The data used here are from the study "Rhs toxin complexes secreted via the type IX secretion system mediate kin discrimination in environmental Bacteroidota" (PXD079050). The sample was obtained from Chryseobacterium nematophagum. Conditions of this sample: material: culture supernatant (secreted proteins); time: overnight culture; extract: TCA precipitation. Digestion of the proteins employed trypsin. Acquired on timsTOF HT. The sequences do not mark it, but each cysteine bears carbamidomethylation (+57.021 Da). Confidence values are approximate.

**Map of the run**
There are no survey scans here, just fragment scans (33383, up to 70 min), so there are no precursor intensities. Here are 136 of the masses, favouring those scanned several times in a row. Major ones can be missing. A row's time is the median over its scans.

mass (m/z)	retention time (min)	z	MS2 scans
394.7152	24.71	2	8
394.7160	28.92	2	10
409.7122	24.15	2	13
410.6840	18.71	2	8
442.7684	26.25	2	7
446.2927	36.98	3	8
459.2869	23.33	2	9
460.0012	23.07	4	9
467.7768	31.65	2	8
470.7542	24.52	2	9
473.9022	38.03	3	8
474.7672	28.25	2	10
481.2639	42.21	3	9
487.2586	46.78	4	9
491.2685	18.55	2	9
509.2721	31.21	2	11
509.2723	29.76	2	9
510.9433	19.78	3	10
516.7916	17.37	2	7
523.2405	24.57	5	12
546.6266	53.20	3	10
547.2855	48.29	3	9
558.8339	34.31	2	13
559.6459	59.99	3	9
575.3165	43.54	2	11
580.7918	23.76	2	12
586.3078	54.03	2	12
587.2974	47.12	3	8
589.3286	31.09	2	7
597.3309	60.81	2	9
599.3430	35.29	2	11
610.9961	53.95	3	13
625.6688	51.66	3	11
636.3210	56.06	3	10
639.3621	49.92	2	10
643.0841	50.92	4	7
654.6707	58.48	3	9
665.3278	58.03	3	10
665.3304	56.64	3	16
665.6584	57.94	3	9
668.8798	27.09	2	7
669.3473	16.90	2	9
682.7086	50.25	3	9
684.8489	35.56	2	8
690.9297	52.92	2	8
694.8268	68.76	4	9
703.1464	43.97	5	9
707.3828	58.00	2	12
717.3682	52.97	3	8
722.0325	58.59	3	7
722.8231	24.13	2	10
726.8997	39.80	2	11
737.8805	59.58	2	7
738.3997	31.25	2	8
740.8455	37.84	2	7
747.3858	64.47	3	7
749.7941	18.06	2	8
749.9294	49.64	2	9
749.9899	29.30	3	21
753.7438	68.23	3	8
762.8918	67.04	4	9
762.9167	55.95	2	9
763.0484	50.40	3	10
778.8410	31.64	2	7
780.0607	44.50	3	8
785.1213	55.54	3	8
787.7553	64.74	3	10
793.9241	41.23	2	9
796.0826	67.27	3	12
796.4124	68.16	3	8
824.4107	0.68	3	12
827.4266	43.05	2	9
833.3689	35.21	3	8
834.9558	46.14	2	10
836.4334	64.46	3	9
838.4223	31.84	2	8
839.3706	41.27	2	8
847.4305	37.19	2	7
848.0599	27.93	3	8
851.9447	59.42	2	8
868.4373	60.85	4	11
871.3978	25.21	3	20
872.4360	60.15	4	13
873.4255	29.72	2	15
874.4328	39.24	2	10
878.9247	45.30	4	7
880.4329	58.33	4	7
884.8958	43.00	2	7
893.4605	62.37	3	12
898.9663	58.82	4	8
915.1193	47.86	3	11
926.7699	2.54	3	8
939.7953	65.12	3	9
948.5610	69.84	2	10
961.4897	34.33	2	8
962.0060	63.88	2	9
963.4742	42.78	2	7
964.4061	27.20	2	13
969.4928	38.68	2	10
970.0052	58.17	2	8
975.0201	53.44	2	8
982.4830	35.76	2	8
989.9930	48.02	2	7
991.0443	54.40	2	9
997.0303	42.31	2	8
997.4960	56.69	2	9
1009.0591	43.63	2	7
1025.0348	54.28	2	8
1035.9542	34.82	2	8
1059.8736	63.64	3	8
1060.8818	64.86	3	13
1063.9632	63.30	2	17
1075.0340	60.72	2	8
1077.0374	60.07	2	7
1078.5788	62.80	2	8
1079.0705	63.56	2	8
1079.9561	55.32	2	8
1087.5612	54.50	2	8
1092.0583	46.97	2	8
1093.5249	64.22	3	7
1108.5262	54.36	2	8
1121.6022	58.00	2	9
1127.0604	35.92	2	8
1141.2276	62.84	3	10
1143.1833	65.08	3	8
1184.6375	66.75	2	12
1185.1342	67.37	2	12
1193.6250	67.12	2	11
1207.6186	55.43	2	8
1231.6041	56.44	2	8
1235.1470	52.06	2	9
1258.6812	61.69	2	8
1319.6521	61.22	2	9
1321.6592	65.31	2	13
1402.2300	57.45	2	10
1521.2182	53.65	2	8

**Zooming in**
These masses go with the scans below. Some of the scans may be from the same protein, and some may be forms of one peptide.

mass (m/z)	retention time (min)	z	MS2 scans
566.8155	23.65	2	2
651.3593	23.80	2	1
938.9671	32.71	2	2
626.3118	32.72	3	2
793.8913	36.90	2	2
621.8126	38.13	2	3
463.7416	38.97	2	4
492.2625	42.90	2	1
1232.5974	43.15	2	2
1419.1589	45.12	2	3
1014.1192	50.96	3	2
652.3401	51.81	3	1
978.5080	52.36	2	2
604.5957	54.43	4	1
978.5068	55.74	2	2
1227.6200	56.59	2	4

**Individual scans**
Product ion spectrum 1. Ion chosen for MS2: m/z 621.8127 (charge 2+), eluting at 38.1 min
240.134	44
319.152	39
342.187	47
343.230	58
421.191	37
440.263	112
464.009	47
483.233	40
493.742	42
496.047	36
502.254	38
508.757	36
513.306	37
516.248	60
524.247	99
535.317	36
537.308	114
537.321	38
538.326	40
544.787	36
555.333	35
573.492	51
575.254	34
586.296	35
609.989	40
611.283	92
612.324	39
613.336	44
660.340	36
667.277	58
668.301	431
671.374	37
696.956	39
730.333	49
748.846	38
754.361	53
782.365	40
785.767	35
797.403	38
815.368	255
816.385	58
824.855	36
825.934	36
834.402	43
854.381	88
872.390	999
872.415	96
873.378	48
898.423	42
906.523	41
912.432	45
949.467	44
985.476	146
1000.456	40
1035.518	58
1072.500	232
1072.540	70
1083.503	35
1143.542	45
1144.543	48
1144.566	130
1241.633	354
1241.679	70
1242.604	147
Candidates:
1) VASIGFGSSFDR (confidence 99%)
Annotation: 872.390 is y(8), 668.301 is y(6), 815.368 is y(7), 1072.500 is y(10), 985.476 is y(9), 524.247 is y(4), 611.283 is y(5), 854.381 is y(8)-H2O, 1144.543 is y(11) 13C, 1143.542 is y(11), 240.134 is b(3)-H2O

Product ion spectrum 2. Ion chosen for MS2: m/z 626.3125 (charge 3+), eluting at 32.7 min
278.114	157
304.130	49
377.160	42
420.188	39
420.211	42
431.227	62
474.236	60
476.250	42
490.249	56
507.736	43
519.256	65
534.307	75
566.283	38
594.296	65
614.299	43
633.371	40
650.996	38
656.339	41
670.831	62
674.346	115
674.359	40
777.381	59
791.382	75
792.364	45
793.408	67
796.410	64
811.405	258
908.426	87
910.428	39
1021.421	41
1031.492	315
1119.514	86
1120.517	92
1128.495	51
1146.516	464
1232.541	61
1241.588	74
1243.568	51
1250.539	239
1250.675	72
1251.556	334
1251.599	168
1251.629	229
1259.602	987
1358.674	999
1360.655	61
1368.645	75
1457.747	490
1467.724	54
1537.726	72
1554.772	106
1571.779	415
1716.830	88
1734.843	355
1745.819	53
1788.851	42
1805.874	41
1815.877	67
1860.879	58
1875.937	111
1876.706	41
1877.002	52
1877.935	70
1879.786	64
Candidates:
1) AAYNVVLDGYHEQNGVK (confidence 99%)
Annotation: 1358.674 is y(12), 1259.602 is y(11), 1457.747 is y(13), 1146.516 is y(10), 1571.779 is y(14), 1734.843 is y(15), 1031.492 is y(9), 811.405 is y(7), 278.114 is internal YN, 674.346 is y(6), 1716.830 is y(15)-H2O, 1241.588 is y(11)-H2O, 519.256 is b(5), 670.831 is y(12)-H2O(2+), 777.381 is y(14)-H2O(2+), 507.736 is y(9)-NH3(2+), 1788.851 is y(16)-NH3, 476.250 is internal YNVV, 656.339 is y(6)-H2O, 1805.874 is y(16), 420.188 is b(4)

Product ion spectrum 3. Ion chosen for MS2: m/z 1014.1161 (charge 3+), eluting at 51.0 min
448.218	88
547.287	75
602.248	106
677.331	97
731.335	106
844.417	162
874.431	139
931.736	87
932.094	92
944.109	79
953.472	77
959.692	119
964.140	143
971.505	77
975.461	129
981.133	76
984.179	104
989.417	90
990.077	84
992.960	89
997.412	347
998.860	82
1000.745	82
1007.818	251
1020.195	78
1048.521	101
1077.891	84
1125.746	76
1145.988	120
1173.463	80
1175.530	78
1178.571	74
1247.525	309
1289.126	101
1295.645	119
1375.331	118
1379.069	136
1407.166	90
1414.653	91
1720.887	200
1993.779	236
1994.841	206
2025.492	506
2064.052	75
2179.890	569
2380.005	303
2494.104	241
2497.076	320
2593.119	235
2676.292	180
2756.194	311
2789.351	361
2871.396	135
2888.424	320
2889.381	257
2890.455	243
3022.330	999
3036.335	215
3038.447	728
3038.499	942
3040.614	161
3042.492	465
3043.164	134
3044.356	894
Candidates:
1) QGVYVNSIWPWSSGYDGVDDQCGHGTR (confidence 60%)
2) something unlisted (confidence 40%)
Annotation: 2179.890 is y(19), 997.412 is y(18)(2+), 2756.194 is y(24), 1247.525 is y(22)(2+), 2380.005 is y(21), 2593.119 is y(23), 844.417 is b(8)-NH3, 731.335 is b(7)-NH3, 448.218 is b(4), 547.287 is b(5)

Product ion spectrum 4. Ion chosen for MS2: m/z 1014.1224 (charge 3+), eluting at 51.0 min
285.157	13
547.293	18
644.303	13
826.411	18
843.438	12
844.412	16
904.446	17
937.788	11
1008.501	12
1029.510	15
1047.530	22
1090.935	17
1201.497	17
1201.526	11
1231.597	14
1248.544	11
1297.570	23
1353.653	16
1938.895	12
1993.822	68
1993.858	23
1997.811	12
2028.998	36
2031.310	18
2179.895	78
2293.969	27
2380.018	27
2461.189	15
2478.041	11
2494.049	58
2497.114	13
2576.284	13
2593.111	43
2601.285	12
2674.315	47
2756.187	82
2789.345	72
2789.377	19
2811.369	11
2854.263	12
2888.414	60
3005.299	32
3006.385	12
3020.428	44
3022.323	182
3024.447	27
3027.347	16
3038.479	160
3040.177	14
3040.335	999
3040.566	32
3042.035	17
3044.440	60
Candidates:
1) QGVYVNSIWPWSSGYDGVDDQCGHGTR (confidence 90%)
Annotation: 3040.335 is p, 2756.187 is y(24), 2179.895 is y(19), 1993.822 is y(18), 2494.049 is y(22), 2593.111 is y(23), 2380.018 is y(21), 1047.530 is b(9), 547.293 is b(5), 1201.497 is y(11), 844.412 is b(8)-NH3, 1029.510 is b(9)-H2O, 285.157 is b(3), 644.303 is b(6)-NH3, 843.438 is b(8)-H2O

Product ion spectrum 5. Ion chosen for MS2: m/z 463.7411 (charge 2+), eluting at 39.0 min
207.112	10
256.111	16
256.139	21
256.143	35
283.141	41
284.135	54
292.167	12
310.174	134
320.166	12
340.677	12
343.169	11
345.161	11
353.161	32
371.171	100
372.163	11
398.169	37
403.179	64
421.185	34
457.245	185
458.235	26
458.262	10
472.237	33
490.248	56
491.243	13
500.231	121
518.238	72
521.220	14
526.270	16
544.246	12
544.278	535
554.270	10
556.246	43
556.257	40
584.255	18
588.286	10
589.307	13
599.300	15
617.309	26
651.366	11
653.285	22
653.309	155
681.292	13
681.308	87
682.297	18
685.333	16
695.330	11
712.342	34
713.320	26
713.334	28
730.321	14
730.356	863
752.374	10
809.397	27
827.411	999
Candidates:
1) VPWSFYK (confidence 99%)
Annotation: 827.411 is y(6), 730.356 is y(5), 544.278 is y(4), 457.245 is y(3), 310.174 is y(2), 371.171 is internal PWS, 681.308 is internal PWSFY, 518.238 is internal PWSF, 403.179 is internal WSF-H2O, 398.169 is internal SFY, 712.342 is y(5)-H2O, 421.185 is internal WSF, 353.161 is internal PWS-H2O, 713.334 is y(5)-NH3, 809.397 is y(6)-H2O, 617.309 is b(5), 584.255 is internal WSFY, 526.270 is y(4)-H2O, 599.300 is b(5)-H2O, 292.167 is y(2)-H2O

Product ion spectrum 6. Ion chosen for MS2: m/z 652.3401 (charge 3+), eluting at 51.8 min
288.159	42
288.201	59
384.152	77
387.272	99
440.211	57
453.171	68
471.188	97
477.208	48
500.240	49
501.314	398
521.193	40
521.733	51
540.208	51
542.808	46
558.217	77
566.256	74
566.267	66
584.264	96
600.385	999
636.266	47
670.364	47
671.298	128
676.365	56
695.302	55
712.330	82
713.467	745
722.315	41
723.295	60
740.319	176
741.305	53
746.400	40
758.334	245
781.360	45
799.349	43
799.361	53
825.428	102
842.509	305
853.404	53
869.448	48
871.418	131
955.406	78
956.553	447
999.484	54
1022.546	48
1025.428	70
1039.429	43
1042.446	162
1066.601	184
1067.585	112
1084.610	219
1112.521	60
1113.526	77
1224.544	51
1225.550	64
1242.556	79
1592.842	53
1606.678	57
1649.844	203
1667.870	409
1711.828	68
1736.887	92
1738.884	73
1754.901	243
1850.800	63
Candidates:
1) SLSPDGNSIQNEIVNVIR (confidence 90%)
Annotation: 600.385 is y(5), 713.467 is y(6), 956.553 is y(8), 1667.870 is y(15), 501.314 is y(4), 842.509 is y(7), 758.334 is b(8), 1754.901 is y(16), 1084.610 is y(9), 1066.601 is y(9)-H2O, 740.319 is b(8)-H2O, 871.418 is b(9), 671.298 is b(7), 1067.585 is y(9)-NH3, 825.428 is y(15)-H2O(2+), 387.272 is y(3), 584.264 is internal PDGNSI, 1736.887 is y(16)-H2O, 1242.556 is b(12), 384.152 is internal PDGN, 1113.526 is b(11), 1225.550 is b(12)-NH3, 288.201 is y(2), 999.484 is b(10), 741.305 is b(8)-NH3, 853.404 is b(9)-H2O, 1224.544 is b(12)-H2O, 500.240 is b(5), 869.448 is y(16)-NH3(2+), 542.808 is y(9)(2+), 288.159 is b(3)

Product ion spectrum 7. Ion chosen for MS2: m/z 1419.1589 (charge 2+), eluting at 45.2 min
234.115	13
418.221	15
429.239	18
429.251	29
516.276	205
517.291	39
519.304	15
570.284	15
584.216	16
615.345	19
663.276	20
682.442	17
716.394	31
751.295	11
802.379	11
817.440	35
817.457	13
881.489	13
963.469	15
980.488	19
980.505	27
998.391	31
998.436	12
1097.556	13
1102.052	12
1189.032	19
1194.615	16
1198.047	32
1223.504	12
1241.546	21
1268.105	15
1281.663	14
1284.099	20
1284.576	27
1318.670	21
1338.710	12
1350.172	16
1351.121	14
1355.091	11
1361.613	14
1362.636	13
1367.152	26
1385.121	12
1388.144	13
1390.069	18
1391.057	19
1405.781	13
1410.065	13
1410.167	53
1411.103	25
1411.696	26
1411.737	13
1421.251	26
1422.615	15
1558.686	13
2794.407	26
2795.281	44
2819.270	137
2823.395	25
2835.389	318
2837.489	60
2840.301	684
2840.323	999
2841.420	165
Candidates:
1) SALSSGCGYDIM(ox)ALNSVDYTTVSPNAK (confidence 45%)
2) SAISSGCGYDIM(ox)ALNSVDYTTVSPNAK (confidence 45%)
Mass alone cannot separate the I and L versions.
Annotation for the leading candidate: 516.276 is y(5), 817.440 is y(8), 716.394 is y(7), 998.391 is b(10), 980.505 is y(9), 663.276 is b(7), 615.345 is y(6), 963.469 is y(9)-NH3

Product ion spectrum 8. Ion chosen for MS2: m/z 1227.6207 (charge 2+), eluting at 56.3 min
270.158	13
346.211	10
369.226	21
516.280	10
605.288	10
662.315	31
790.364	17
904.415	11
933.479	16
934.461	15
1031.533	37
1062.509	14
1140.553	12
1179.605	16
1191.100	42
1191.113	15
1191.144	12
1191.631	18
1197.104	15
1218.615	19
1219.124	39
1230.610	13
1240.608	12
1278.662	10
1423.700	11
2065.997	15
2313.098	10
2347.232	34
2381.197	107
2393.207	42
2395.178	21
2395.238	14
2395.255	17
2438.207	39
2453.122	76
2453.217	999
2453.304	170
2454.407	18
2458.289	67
Candidates: unknown
Seems to contain ions of: DAAYVAAQNGTIVFVNTLDGSAAGK (2+, m/z 1227.12): 346.211 is y(4), 605.288 is y(7), 662.315 is b(7), 904.415 is b(9), 1179.605 is y(12), 1278.662 is y(13)

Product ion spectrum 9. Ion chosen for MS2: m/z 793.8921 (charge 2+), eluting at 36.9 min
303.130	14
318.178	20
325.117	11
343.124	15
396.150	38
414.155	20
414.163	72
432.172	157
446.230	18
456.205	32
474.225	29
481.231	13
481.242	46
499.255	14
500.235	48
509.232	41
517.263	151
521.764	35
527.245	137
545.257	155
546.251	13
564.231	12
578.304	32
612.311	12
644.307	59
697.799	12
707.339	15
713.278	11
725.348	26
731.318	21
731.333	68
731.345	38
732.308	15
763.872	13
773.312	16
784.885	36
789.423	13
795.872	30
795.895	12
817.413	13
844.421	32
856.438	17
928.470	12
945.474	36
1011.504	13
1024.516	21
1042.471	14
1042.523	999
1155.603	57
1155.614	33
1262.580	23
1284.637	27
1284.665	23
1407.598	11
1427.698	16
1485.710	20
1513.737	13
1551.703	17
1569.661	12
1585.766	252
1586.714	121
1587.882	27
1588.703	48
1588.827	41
Candidates:
1) ASGSEIPTLSYYNGK (confidence 99%)
Annotation: 1042.523 is y(9), 432.172 is b(5), 545.257 is b(6), 517.263 is a(6), 527.245 is b(6)-H2O, 414.163 is b(5)-H2O, 731.333 is y(6), 644.307 is y(5), 1155.603 is y(10), 481.242 is y(4), 784.885 is p-H2O(2+), 945.474 is y(8), 521.764 is y(9)(2+), 578.304 is y(10)(2+), 844.421 is y(7), 1284.637 is y(11), 725.348 is b(8)-H2O, 1024.516 is y(9)-H2O, 318.178 is y(3), 856.438 is b(9), 303.130 is b(4)

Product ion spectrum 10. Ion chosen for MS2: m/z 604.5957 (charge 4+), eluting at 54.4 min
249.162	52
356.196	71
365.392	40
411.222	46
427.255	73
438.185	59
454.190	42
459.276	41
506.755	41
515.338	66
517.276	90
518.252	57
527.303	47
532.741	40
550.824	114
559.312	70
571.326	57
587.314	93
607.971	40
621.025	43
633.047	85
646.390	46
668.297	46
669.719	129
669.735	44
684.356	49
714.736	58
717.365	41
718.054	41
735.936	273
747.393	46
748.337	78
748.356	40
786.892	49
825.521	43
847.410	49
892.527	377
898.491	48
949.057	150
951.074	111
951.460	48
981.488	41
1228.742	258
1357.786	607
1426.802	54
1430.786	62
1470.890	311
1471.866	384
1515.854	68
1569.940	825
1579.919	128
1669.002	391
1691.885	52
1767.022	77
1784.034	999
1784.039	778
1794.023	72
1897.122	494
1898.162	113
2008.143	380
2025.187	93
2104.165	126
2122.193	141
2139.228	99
Candidates:
1) YLNQIDVVIEKEETLIALRR (confidence 99%)
Annotation: 1784.034 is y(15), 1569.940 is y(13), 1357.786 is y(11), 1897.122 is y(16), 1669.002 is y(14), 2008.143 is y(17)-NH3, 892.527 is y(15)(2+), 1470.890 is y(12), 735.936 is y(12)(2+), 1228.742 is y(10), 949.057 is y(16)(2+), 2122.193 is y(18)-NH3, 550.824 is y(9)(2+), 2139.228 is y(18), 2025.187 is y(17), 633.047 is y(16)(3+), 1767.022 is y(15)-NH3, 427.255 is internal IDVV, 356.196 is internal LNQ, 515.338 is y(4), 249.162 is a(2), 825.521 is y(7)-NH3

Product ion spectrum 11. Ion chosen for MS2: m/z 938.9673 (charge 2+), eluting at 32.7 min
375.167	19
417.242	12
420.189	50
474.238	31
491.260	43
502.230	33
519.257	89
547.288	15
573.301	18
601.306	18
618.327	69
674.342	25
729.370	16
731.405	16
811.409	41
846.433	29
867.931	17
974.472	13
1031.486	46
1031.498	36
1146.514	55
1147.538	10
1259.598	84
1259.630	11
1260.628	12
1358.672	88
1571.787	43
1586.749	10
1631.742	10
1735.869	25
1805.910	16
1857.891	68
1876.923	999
Same neutral mass as scan 2, at another charge and at about the same time. The peaks in common include that scan's y(6), y(7), y(9), y(10), y(11), y(12), y(14) and y(16).
Candidates:
1) AAYNVVLDGYHEQNGVK (confidence 99%)
Annotation: 1876.923 is p, 519.257 is b(5), 1358.672 is y(12), 1259.598 is y(11), 618.327 is b(6), 1146.514 is y(10), 420.189 is b(4), 1031.486 is y(9), 1571.787 is y(14), 491.260 is a(5), 811.409 is y(7), 502.230 is b(5)-NH3, 846.433 is b(8), 674.342 is y(6), 601.306 is b(6)-NH3, 867.931 is y(15)(2+), 1805.910 is y(16), 729.370 is y(13)(2+), 731.405 is b(7), 974.472 is y(8), 417.242 is y(4), 1631.742 is b(15)

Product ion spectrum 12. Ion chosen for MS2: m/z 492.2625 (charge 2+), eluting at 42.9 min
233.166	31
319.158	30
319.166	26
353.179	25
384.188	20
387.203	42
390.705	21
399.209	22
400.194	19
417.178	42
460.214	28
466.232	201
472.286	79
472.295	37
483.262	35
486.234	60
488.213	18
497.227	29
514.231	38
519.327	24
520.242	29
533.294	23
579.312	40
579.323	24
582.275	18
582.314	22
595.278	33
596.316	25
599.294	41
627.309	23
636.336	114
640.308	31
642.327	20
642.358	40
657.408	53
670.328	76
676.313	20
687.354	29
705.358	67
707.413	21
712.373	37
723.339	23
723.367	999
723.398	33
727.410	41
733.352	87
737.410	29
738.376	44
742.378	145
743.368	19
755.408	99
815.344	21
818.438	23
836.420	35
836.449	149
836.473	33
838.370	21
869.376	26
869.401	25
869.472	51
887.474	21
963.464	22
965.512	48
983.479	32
Candidates:
1) FLSGIFDGK (confidence 99%)
Annotation: 723.367 is y(7), 466.232 is y(4), 836.449 is y(8), 636.336 is y(6), 705.358 is y(7)-H2O, 387.203 is b(4)-H2O, 579.312 is y(5), 483.262 is p-H2O(2+), 233.166 is a(2), 319.158 is y(3), 353.179 is y(7)-H2O(2+), 818.438 is y(8)-H2O

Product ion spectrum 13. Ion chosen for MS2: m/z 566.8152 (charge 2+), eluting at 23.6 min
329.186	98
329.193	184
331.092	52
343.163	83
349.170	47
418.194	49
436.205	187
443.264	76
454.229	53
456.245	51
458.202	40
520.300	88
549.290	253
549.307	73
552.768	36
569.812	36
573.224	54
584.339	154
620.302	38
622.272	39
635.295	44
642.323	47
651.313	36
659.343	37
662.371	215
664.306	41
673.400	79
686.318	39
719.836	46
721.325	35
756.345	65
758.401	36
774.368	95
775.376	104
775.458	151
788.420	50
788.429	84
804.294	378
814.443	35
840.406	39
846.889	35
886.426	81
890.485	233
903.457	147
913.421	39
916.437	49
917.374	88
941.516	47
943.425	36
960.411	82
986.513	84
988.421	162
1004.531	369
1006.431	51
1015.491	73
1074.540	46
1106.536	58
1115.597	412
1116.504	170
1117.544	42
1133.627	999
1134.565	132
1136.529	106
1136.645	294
Candidates:
1) KNDILLSSDK (confidence 99%)
Annotation: 1004.531 is y(9), 549.290 is y(5), 890.485 is y(8), 662.371 is y(6), 436.205 is y(4), 584.339 is b(5), 775.458 is y(7), 986.513 is b(9), 343.163 is internal NDI, 454.229 is b(4)-NH3, 456.245 is internal NDIL, 418.194 is y(4)-H2O, 349.170 is y(3)

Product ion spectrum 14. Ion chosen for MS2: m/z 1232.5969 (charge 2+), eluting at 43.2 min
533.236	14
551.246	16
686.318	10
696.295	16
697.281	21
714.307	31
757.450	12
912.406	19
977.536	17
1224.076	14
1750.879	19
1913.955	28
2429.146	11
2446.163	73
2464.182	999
Candidates:
1) QSATYYPTPNSNYGYGNINVLK (confidence 60%)
2) something unlisted (confidence 40%)
Annotation: 2464.182 is p, 714.307 is b(6), 1913.955 is y(17), 697.281 is b(6)-NH3, 912.406 is b(8), 1750.879 is y(16), 977.536 is y(9), 696.295 is b(6)-H2O, 551.246 is b(5), 1224.076 is p-NH3(2+), 533.236 is b(5)-H2O, 757.450 is y(7)

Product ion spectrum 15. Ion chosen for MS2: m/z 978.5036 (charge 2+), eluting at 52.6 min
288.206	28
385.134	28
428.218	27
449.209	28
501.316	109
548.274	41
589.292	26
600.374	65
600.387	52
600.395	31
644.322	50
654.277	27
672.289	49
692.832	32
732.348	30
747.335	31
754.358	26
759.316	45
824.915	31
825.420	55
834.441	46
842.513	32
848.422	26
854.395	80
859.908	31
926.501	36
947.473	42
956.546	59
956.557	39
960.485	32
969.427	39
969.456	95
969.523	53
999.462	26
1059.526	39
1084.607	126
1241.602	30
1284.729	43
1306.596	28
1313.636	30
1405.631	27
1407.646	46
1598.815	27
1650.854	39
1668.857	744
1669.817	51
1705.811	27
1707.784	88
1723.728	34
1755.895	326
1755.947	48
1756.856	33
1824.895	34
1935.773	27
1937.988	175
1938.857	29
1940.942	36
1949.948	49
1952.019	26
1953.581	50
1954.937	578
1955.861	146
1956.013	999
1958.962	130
Against scan 6, this peptide measures about 0.99 Da heavier. The peaks in common include scan 6's y(2), y(4), y(5), y(7), y(8) and y(9). Shifted by that mass: scan 6's b(7) to 672.289, b(8) to 759.316, y(15) to 1668.857, y(16) to 1755.895.
Candidates:
1) SLSPDGN(deam)SIQNEIVNVIR (confidence 95%)
Annotation: 1956.013 is p, 1668.857 is y(15), 1755.895 is y(16), 1084.607 is y(9), 501.316 is y(4), 854.395 is b(9)-H2O, 600.387 is y(5), 672.289 is b(7), 759.316 is b(8), 1284.729 is y(11), 1650.854 is y(15)-H2O, 956.557 is y(8), 842.513 is y(7), 385.134 is internal PDGN(deam), 288.206 is y(2), 654.277 is b(7)-H2O

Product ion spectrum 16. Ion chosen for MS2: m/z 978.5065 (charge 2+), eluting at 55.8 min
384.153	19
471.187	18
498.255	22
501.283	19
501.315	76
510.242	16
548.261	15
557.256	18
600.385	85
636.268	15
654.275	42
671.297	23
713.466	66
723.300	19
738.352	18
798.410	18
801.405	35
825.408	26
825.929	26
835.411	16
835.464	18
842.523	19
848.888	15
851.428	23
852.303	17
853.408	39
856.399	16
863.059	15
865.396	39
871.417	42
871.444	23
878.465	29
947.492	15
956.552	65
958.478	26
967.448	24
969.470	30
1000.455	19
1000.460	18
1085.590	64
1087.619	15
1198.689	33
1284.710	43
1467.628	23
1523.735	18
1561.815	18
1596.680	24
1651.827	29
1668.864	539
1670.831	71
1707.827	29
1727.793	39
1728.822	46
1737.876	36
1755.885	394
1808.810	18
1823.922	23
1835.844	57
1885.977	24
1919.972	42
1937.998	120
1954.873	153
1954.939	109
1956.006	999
Same precursor as scan 15, but 3 min later. A modification may sit on another residue here, which would move the fragments between the two sites. Shared peaks include scan 15's y(4), y(5), y(7), y(8), y(15) and y(16).
Candidates:
1) SLSPDGNSIQ(deam)NEIVNVIR (confidence 99%)
Annotation: 1956.006 is p, 1668.864 is y(15), 1755.885 is y(16), 600.385 is y(5), 501.315 is y(4), 713.466 is y(6), 956.552 is y(8), 1085.590 is y(9), 871.417 is b(9), 654.275 is b(7)-NH3, 853.408 is b(9)-H2O, 1737.876 is y(16)-H2O, 1198.689 is y(10), 1651.827 is y(15)-NH3, 878.465 is y(16)(2+), 825.929 is y(15)-H2O(2+), 671.297 is b(7), 384.153 is internal PDGN, 842.523 is y(7), 471.187 is internal PDGNS, 557.256 is b(6), 1000.460 is b(10)

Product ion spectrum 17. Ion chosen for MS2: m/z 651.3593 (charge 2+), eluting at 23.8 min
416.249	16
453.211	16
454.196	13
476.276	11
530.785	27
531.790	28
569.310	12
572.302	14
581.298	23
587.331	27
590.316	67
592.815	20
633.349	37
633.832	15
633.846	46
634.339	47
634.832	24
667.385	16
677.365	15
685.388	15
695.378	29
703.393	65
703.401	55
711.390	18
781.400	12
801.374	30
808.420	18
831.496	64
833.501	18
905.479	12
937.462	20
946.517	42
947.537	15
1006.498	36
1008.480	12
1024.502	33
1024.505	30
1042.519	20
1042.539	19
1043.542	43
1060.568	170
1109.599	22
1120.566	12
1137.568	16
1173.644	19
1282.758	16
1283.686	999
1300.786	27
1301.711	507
Candidates:
1) QINDKINESIK (confidence 99%)
Annotation: 1301.711 is p, 1060.568 is y(9), 590.316 is y(5), 831.496 is y(7), 703.401 is y(6), 1043.542 is y(9)-NH3, 946.517 is y(8), 1024.505 is b(9)-H2O, 695.378 is b(6)-NH3, 530.785 is y(9)(2+), 587.331 is y(10)(2+), 581.298 is b(5)-H2O, 1042.519 is b(9), 937.462 is b(8)-H2O, 1173.644 is y(10), 416.249 is y(7)(2+), 453.211 is b(4)-H2O, 685.388 is y(6)-H2O, 572.302 is y(5)-H2O, 454.196 is b(4)-NH3, 476.276 is y(4)

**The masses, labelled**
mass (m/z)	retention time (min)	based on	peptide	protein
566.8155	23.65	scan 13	KNDILLSSDK	Serine protease (A0A3M7LCP5)
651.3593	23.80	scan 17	QINDKINESIK	Serine protease (A0A3M7LCP5)
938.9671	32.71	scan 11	AAYNVVLDGYHEQNGVK	Serine protease (A0A3M7LCP5)
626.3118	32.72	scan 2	AAYNVVLDGYHEQNGVK	Serine protease (A0A3M7LCP5)
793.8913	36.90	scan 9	ASGSEIPTLSYYNGK	Serine protease (A0A3M7LCP5)
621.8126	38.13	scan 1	VASIGFGSSFDR	Serine protease (A0A3M7LCP5)
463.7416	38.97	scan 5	VPWSFYK	Serine protease (A0A3M7LCP5)
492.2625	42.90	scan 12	FLSGIFDGK	aroC
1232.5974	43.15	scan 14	QSATYYPTPNSNYGYGNINVLK (uncertain)	Serine protease (A0A3M7LCP5), if the peptide is right
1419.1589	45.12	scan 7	SALSSGCGYDIM(ox)ALNSVDYTTVSPNAK (I or L uncertain)	Serine protease (A0A3M7LCP5)
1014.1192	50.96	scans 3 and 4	QGVYVNSIWPWSSGYDGVDDQCGHGTR	Serine protease (A0A3M7LCP5)
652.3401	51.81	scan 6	SLSPDGNSIQNEIVNVIR	Serine protease (A0A3M7LCP5)
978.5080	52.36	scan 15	SLSPDGN(deam)SIQNEIVNVIR	Serine protease (A0A3M7LCP5)
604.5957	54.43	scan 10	YLNQIDVVIEKEETLIALRR	Serine protease (A0A3M7LCP5)
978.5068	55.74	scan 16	SLSPDGNSIQ(deam)NEIVNVIR	Serine protease (A0A3M7LCP5)
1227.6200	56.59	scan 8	unknown	-

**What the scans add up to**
- Scans 1, 2, 4, 5, 6, 7, 9, 10, 11, 13, 15, 16 and 17: 10 peptides of Serine protease (D1632_04990, A0A3M7LCP5). These scans cover residues 42-52, 77-106, 112-141, 169-202, 250-276, 305-321 and 421-435 of its 498 residues. Scans 3 and 14 may belong here too.